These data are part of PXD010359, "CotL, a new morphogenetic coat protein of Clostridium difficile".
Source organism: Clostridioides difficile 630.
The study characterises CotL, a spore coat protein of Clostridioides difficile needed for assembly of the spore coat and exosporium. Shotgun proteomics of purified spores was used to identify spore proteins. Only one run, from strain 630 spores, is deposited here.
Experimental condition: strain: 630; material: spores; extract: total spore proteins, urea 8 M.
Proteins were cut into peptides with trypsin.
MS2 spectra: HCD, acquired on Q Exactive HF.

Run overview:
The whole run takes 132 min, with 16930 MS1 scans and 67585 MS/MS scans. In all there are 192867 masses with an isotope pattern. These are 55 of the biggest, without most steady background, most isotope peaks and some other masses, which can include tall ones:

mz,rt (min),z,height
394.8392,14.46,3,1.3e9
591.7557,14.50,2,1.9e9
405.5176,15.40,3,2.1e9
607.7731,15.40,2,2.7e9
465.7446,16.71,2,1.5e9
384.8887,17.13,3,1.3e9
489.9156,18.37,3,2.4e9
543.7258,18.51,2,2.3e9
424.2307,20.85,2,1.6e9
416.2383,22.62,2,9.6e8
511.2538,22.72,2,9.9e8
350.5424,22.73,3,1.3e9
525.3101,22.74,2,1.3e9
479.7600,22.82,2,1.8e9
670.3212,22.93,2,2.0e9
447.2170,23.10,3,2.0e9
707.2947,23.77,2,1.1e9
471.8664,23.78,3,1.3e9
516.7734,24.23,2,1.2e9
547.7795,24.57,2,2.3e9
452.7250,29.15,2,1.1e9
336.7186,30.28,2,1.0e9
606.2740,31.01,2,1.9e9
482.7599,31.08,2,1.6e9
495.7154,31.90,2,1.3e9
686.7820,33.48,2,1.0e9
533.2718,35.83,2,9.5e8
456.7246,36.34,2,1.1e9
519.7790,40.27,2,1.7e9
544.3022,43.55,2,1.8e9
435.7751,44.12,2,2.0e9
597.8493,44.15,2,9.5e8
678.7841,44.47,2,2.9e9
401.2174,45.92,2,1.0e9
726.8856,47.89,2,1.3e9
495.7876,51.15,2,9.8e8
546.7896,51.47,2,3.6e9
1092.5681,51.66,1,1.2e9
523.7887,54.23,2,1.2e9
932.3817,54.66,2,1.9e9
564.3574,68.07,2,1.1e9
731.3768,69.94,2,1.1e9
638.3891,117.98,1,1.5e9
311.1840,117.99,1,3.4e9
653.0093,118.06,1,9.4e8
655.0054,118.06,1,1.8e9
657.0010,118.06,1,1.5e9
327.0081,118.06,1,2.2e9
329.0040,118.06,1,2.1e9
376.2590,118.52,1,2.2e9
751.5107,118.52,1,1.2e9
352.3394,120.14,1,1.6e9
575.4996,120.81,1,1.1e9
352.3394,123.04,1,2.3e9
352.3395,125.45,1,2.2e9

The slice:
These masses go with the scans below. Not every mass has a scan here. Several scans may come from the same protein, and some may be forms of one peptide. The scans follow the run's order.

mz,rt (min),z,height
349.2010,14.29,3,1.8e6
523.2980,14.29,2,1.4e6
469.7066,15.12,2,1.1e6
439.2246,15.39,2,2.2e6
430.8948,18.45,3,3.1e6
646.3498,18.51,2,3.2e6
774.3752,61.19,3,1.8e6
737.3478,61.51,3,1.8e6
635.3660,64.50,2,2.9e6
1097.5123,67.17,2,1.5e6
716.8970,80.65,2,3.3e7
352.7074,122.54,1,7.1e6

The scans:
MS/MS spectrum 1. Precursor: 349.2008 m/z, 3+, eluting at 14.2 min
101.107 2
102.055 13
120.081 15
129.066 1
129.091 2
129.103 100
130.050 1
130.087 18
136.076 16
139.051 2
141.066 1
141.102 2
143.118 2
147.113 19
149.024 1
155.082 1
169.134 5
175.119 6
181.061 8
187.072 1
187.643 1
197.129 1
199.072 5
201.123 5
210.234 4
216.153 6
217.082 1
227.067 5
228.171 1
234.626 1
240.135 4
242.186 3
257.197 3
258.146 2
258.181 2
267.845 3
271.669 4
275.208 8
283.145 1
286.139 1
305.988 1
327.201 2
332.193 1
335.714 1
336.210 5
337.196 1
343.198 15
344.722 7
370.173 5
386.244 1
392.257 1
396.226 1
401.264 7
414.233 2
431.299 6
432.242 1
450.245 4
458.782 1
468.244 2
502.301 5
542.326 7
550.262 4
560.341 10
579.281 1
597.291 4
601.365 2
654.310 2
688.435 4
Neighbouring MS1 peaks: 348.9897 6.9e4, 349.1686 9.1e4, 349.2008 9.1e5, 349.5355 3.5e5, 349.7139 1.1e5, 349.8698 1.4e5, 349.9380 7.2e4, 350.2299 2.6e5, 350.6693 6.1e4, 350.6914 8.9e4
What each peak is: {"imm(K)": 101.107, "a1": 102.055, "y1-H2O": 129.103, "y1-NH3": 130.087, "y1": 147.113, "internal EG": 187.072, "y3^2+": 187.643, "y4^2+": 216.153, "a2": 217.082, "b2-H2O": 227.067, "internal VK": 228.171, "b4-H2O^2+": 234.626, "internal KE-H2O": 240.135, "internal LK": 242.186, "y2-H2O": 257.197, "internal KE": 258.146, "y2-NH3": 258.181, "y7^3+": 267.845, "y5-H2O^2+": 271.669, "y2": 275.208, "internal EGV": 286.139, "y6-H2O^2+": 335.714, "y6-NH3^2+": 336.210, "p-H2O^3+": 343.198, "y6^2+": 344.722, "y7-H2O^2+": 392.257, "y7^2+": 401.264, "internal KEGV": 414.233, "y4": 431.299, "b8^2+": 450.245, "y8^2+": 458.782, "b4-H2O": 468.244, "y5-H2O": 542.326, "y5": 560.341, "b5-H2O": 597.291, "b6-H2O": 654.310, "y6": 688.435}
Interpretation: EDLKEGVKK (prob. 0.99)
Protein: Uncharacterized protein (CD630_21120, Q185Q3)

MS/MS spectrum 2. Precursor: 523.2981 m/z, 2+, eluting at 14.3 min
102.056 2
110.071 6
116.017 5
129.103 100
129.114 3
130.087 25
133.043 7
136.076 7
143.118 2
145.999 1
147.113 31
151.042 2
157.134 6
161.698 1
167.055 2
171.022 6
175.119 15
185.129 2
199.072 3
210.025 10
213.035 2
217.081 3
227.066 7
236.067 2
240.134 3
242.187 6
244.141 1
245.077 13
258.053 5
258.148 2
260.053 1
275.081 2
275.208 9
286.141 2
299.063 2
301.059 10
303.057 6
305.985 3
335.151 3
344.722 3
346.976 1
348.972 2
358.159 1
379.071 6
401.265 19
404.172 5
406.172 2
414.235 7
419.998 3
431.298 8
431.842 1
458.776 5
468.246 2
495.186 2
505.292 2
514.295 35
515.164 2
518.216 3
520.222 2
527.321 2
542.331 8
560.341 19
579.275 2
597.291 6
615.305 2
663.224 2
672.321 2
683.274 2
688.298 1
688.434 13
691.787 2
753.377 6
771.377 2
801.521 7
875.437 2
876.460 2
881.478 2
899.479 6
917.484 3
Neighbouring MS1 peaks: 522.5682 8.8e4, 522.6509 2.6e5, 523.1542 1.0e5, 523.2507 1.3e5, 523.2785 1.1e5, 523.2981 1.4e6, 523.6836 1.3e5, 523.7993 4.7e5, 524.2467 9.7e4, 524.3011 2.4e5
Same neutral mass as scan 1, at another charge and at about the same time. Shared peaks include scan 1's y1, y2, y4, y5, y6, y6^2+, y7^2+ and y8^2+.
What each peak is: {"a1": 102.056, "y1-H2O": 129.103, "y1-NH3": 130.087, "y1": 147.113, "a2": 217.081, "b2-H2O": 227.066, "internal KE-H2O": 240.134, "internal LK": 242.187, "b2": 245.077, "internal KE": 258.148, "y2": 275.208, "internal EGV": 286.141, "y6^2+": 344.722, "b3": 358.159, "y7^2+": 401.265, "internal KEGV": 414.235, "y4": 431.298, "y8^2+": 458.776, "b4-H2O": 468.246, "p-H2O^2+": 514.295, "y5-H2O": 542.331, "y5": 560.341, "b5-H2O": 597.291, "b5": 615.305, "b6": 672.321, "y6": 688.434, "b7-H2O": 753.377, "y7": 801.521, "b8-H2O": 881.478, "b8": 899.479}
Interpretation: EDLKEGVKK (prob. 0.99)
Protein: Uncharacterized protein (CD630_21120, Q185Q3)

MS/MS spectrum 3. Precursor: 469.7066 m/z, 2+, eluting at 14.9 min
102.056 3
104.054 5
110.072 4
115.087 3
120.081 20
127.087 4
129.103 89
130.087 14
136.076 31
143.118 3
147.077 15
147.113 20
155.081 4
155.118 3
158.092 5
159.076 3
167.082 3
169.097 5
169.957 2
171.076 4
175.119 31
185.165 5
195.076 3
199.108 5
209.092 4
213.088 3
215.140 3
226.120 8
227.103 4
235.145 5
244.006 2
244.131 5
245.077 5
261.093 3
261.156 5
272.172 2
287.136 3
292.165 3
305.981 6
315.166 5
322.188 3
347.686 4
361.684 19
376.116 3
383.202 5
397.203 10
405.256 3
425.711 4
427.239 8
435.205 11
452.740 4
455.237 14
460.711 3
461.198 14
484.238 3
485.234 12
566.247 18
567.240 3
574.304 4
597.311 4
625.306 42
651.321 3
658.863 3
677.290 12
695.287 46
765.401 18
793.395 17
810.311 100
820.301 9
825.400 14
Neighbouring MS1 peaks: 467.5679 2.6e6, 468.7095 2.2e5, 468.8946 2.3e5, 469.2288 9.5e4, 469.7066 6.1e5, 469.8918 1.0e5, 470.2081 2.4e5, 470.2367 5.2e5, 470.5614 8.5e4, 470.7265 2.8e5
What each peak is: {"imm(E)": 102.056, "imm(M)": 104.054, "y1-NH3": 158.092, "y1": 175.119, "b2-H2O": 226.120, "b2-NH3": 227.103, "b2": 244.131, "y2-NH3": 287.136, "y3": 435.205, "p-NH3^2+": 461.198, "y4": 566.247, "y5": 695.287, "y6": 810.311}
Interpretation: KDEMMER (prob. 0.99)
Protein: Uncharacterized protein (CD630_21120, Q185Q3)

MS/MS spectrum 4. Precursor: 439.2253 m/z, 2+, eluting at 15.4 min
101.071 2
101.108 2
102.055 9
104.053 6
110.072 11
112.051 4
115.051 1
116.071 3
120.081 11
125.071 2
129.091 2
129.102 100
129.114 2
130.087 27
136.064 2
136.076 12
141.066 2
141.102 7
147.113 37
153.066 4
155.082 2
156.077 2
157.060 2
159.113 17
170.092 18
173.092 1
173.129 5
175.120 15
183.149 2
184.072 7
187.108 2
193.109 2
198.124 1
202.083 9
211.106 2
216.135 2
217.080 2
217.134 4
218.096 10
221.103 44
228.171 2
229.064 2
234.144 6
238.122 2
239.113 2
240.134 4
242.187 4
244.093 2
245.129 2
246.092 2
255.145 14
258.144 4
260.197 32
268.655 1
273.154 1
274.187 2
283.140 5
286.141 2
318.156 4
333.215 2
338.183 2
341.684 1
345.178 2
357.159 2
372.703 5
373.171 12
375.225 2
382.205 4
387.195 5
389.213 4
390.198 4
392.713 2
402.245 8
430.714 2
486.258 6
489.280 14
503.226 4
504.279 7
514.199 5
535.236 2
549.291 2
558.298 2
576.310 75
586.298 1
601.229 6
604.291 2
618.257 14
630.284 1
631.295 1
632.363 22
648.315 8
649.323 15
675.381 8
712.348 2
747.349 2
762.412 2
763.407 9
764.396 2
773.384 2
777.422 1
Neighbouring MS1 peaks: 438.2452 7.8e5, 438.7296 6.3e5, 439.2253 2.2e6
What each peak is: {"imm(K)": 101.108, "imm(E)": 102.055, "imm(M)": 104.053, "y1-H2O": 129.102, "y1-NH3": 130.087, "y1": 147.113, "a2": 218.096, "b2-NH3": 229.064, "y2-H2O": 242.187, "b2": 246.092, "y2": 260.197, "b3-NH3": 357.159, "internal KED": 373.171, "y3": 375.225, "y6^2+": 382.205, "p-NH3^2+": 430.714, "y4-H2O": 486.258, "b4": 503.226, "b5-NH3": 601.229, "b5": 618.257, "y5": 632.363, "y6": 763.407}
Interpretation: NMKEDLK (prob. 0.99)
Protein: Uncharacterized protein (CD630_21120, Q185Q3)
Another precursor seems to contribute: GGSVSSQVR (2+, m/z 438.73): b2 115.051, y1 175.120, b3 202.083, y2 274.187, y3 402.245, y4 489.280, y5 576.310, y6 675.381, y7 762.412

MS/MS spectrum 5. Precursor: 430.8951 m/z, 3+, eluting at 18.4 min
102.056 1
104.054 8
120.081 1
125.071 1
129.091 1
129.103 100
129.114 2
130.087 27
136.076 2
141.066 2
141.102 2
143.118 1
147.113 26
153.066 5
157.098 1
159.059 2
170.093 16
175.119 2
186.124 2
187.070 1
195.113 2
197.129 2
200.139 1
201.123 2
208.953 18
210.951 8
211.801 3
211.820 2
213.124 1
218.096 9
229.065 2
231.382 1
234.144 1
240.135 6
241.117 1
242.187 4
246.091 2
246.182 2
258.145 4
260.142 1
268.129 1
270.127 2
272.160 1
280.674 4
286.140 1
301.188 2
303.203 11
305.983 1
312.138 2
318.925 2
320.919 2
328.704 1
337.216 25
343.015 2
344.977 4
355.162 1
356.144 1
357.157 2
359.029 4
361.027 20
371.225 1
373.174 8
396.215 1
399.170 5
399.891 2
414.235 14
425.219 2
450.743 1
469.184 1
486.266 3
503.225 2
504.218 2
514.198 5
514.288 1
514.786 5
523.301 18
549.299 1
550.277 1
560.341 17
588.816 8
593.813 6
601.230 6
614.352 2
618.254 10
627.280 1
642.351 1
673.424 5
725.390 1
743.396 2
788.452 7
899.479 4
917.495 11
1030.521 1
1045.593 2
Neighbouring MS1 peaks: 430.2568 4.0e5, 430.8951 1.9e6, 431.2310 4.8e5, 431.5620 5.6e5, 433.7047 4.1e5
Compared with scan 4, the neutral mass is about 413.23 Da heavier. Recurring here: that scan's b2, b4, b5 and y1. Moved by the same mass, divided by the ion's charge: that scan's y2 to 673.424 (y6 here), y3 to 788.452 (y7 here), y5 to 1045.593 (y9 here), y6^2+ to 588.816 (y10^2+ here).
What each peak is: {"imm(E)": 102.056, "imm(M)": 104.054, "y1-H2O": 129.103, "y1-NH3": 130.087, "y1": 147.113, "internal GV": 157.098, "internal EG": 187.070, "a2": 218.096, "b2-NH3": 229.065, "internal KE-H2O": 240.135, "internal LK": 242.187, "b2": 246.091, "y2": 246.182, "internal KE": 258.145, "internal MK": 260.142, "internal EGV-H2O": 268.129, "y5-NH3^2+": 272.160, "y5^2+": 280.674, "internal EGV": 286.140, "y3": 303.203, "y6-NH3^2+": 328.704, "y6^2+": 337.216, "internal KED-H2O": 355.162, "b3-NH3": 357.157, "internal KED": 373.174, "y4-H2O": 414.235, "p-NH3^3+": 425.219, "b4": 503.225, "y9-NH3^2+": 514.786, "y9^2+": 523.301, "y5": 560.341, "y10^2+": 588.816, "b5-NH3": 601.230, "b5": 618.254, "y6": 673.424, "y7": 788.452, "y8-H2O": 899.479, "y8": 917.495, "y9": 1045.593}
Interpretation: NMKEDLKEGVK (prob. 0.99)
Protein: Uncharacterized protein (CD630_21120, Q185Q3)

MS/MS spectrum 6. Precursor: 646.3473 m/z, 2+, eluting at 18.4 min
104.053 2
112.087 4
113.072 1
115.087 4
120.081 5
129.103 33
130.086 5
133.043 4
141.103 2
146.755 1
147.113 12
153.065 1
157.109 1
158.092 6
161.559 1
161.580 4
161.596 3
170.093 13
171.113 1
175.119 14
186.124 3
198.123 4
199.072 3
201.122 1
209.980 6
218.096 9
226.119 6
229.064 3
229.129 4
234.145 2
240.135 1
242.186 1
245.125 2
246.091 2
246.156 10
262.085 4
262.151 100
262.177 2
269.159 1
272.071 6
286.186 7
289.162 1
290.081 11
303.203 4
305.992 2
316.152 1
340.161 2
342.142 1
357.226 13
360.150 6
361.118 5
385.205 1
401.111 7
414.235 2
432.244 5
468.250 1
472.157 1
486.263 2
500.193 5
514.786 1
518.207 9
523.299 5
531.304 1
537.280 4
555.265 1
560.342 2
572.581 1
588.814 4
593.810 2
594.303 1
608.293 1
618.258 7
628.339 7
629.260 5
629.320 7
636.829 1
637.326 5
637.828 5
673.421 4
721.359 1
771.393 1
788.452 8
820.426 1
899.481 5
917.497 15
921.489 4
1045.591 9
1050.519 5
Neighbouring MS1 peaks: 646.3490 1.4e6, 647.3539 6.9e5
What each peak is: {"imm(M)": 104.053, "y1-H2O": 129.103, "y1-NH3": 130.086, "y1": 147.113, "a2": 218.096, "b2-NH3": 229.064, "b2": 246.091, "y3": 303.203, "y4-H2O": 414.235, "y4": 432.244, "y9-NH3^2+": 514.786, "y9^2+": 523.299, "y5": 560.342, "y10^2+": 588.814, "b5": 618.258, "p-H2O^2+": 636.829, "p-NH3^2+": 637.326, "p-NH3^2+ isotope": 637.828, "y6": 673.421, "y7": 788.452, "y8-H2O": 899.481, "y8": 917.497, "y9": 1045.591}
Interpretation: NMKEDLKEGVK selected as M+1 (prob. 0.90)
Protein: Uncharacterized protein (CD630_21120, Q185Q3)

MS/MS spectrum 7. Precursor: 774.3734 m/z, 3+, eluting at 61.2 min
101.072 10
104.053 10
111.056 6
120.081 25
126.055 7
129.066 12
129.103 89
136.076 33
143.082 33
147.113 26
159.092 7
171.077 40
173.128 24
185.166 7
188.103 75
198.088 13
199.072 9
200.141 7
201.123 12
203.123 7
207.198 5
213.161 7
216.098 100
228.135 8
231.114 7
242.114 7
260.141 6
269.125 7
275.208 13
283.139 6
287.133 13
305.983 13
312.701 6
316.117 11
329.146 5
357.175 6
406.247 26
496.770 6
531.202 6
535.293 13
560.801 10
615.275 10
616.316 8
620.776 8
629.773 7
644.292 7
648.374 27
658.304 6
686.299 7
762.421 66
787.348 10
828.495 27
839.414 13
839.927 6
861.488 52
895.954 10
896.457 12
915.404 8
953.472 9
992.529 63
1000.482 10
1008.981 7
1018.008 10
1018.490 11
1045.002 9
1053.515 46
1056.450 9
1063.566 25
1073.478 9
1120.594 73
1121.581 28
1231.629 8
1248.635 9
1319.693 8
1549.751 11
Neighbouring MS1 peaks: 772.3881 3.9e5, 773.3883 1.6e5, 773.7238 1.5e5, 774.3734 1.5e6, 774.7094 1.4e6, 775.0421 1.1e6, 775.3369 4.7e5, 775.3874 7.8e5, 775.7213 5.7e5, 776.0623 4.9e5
What each peak is: {"imm(Q)": 101.072, "imm(M)": 104.053, "internal GA": 129.066, "y1-H2O": 129.103, "y1": 147.113, "a2": 188.103, "b2-H2O": 198.088, "b2-NH3": 199.072, "internal NL-CO": 200.141, "b2": 216.098, "internal NL": 228.135, "internal MK": 260.141, "b3-H2O": 269.125, "y2": 275.208, "b3": 287.133, "internal AED": 316.117, "internal NLE": 357.175, "y3": 406.247, "y8^2+": 496.770, "b5": 531.202, "y4": 535.293, "y10^2+": 560.801, "y11-NH3^2+": 616.316, "b12-H2O^2+": 620.776, "b12^2+": 629.773, "b6": 644.292, "y5": 648.374, "y6": 762.421, "y15^2+": 839.414, "y7": 861.488, "y16^2+": 895.954, "y16^2+ isotope": 896.457, "y17^2+": 953.472, "y8": 992.529, "y18-H2O^2+": 1008.981, "y18^2+": 1018.008, "y19-NH3^2+": 1045.002, "y19^2+": 1053.515, "b10-NH3": 1056.450, "y9": 1063.566, "b10": 1073.478, "y10": 1120.594, "y11-NH3": 1231.629, "y11": 1248.635, "y12": 1319.693, "y14": 1549.751}
Interpretation: NTAEDLKDDAQGAMVNLEMKK (prob. 0.99)
Protein: Uncharacterized protein (CD630_21120, Q185Q3)

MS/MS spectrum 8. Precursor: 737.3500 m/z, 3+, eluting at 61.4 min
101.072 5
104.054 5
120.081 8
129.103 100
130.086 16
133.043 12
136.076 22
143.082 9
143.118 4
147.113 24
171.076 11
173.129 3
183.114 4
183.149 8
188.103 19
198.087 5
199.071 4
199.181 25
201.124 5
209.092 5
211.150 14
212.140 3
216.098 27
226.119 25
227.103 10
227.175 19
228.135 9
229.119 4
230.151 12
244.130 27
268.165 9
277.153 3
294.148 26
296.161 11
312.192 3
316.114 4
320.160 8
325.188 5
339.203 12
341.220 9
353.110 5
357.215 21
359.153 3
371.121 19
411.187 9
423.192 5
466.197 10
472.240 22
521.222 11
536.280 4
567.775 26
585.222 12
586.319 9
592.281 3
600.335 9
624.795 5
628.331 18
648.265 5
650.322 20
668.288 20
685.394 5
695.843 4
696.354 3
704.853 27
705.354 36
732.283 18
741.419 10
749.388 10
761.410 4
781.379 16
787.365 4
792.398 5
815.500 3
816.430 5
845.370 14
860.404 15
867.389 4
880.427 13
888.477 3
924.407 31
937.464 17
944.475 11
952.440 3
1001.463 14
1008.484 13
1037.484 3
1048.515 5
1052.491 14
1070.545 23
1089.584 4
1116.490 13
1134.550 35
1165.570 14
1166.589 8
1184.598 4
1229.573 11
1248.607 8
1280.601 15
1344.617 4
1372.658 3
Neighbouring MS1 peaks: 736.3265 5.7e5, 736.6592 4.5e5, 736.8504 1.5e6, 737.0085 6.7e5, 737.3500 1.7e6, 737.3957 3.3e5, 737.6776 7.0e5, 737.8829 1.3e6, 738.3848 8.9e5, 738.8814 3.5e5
What each peak is: {"imm(Q)": 101.072, "imm(M)": 104.054, "y1-H2O": 129.103, "y1-NH3": 130.086, "y1": 147.113, "a2": 188.103, "b2-H2O": 198.087, "b2-NH3": 199.071, "b2": 216.098, "y2-CH4SO": 230.151, "y2": 294.148, "y3": 423.192, "y4": 536.280, "y5-CH4SO": 586.319, "y5": 650.322, "y6-CH4SO": 685.394, "y6": 749.388, "y7-CH4SO": 816.430, "y7": 880.427, "y9": 1008.484}
Interpretation: NTAEDLKDDAQGAMVNLEM(ox)K selected as M+1 (prob. 0.85)
Protein: Uncharacterized protein (CD630_21120, Q185Q3)

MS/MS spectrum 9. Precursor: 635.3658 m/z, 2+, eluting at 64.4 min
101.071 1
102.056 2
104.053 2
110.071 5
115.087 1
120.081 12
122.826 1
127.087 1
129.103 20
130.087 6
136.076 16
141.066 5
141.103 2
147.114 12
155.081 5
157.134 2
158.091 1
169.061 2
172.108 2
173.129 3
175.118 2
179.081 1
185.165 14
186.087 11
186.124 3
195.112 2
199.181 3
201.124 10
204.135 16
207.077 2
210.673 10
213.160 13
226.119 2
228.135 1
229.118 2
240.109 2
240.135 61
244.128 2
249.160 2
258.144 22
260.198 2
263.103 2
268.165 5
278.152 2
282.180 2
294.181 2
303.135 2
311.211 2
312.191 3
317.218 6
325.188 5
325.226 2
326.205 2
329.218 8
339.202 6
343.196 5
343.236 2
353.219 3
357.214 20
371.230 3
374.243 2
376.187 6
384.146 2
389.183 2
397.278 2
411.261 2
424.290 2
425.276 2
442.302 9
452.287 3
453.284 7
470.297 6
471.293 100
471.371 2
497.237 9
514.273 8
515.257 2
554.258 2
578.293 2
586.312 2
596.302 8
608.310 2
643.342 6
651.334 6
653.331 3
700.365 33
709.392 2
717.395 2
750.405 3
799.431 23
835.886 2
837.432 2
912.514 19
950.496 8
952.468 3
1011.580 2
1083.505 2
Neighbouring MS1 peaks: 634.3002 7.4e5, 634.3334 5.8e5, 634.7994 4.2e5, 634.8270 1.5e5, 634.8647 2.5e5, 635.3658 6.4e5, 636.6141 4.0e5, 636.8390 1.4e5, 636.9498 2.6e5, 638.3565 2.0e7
What each peak is: none made
Interpretation: none found

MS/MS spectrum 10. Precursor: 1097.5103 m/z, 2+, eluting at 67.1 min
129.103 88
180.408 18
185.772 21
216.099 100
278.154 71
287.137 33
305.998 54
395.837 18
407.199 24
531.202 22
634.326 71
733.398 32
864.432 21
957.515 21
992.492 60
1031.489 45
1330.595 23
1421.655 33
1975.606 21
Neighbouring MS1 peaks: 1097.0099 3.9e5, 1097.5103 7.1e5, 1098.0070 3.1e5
What each peak is: {"y1-H2O": 129.103, "b2": 216.099, "y2": 278.154, "b3": 287.137, "y3": 407.199, "b5": 531.202, "y5": 634.326, "y6": 733.398, "y7": 864.432, "y9": 992.492, "y19-NH3^2+": 1031.489, "y13": 1421.655}
Interpretation: NTAEDLKDDAQGAMVNLEMK selected as M+1 (prob. 0.99)
Protein: Uncharacterized protein (CD630_21120, Q185Q3)

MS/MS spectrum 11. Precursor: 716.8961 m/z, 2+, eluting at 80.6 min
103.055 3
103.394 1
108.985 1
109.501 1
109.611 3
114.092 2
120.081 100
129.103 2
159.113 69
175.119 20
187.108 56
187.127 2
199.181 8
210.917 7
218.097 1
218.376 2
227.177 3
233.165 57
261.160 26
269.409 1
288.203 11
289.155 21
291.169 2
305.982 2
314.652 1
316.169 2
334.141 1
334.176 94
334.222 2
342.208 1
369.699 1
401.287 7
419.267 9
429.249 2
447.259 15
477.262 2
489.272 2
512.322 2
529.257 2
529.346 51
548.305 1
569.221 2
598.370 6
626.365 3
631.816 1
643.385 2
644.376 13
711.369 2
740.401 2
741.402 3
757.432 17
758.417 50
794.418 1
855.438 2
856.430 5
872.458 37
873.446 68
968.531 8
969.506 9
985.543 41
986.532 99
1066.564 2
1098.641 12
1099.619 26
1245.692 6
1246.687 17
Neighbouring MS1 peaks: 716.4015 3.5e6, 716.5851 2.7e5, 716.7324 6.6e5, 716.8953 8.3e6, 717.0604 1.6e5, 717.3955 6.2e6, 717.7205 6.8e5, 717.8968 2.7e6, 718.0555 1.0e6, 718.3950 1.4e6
What each peak is: none made
Interpretation: not identified

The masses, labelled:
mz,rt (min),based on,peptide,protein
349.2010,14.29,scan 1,EDLKEGVKK,Uncharacterized protein (Q185Q3)
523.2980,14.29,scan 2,EDLKEGVKK,Uncharacterized protein (Q185Q3)
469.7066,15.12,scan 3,KDEMMER,Uncharacterized protein (Q185Q3)
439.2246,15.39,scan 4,NMKEDLK,Uncharacterized protein (Q185Q3)
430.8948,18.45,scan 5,NMKEDLKEGVK,Uncharacterized protein (Q185Q3)
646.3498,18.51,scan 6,NMKEDLKEGVK selected as M+1,Uncharacterized protein (Q185Q3)
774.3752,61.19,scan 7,NTAEDLKDDAQGAMVNLEMKK,Uncharacterized protein (Q185Q3)
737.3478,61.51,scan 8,NTAEDLKDDAQGAMVNLEM(ox)K selected as M+1,Uncharacterized protein (Q185Q3)
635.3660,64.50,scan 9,unassigned,-
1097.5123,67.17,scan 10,NTAEDLKDDAQGAMVNLEMK selected as M+1,Uncharacterized protein (Q185Q3)
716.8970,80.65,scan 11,unassigned,-
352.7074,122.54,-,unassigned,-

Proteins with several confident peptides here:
- Scans 1, 2, 3, 4, 5, 6, 7, 8 and 10: 6 peptides of Uncharacterized protein (CD630_21120, Q185Q3). These scans cover residues 36-47 and 54-80 of its 99 residues.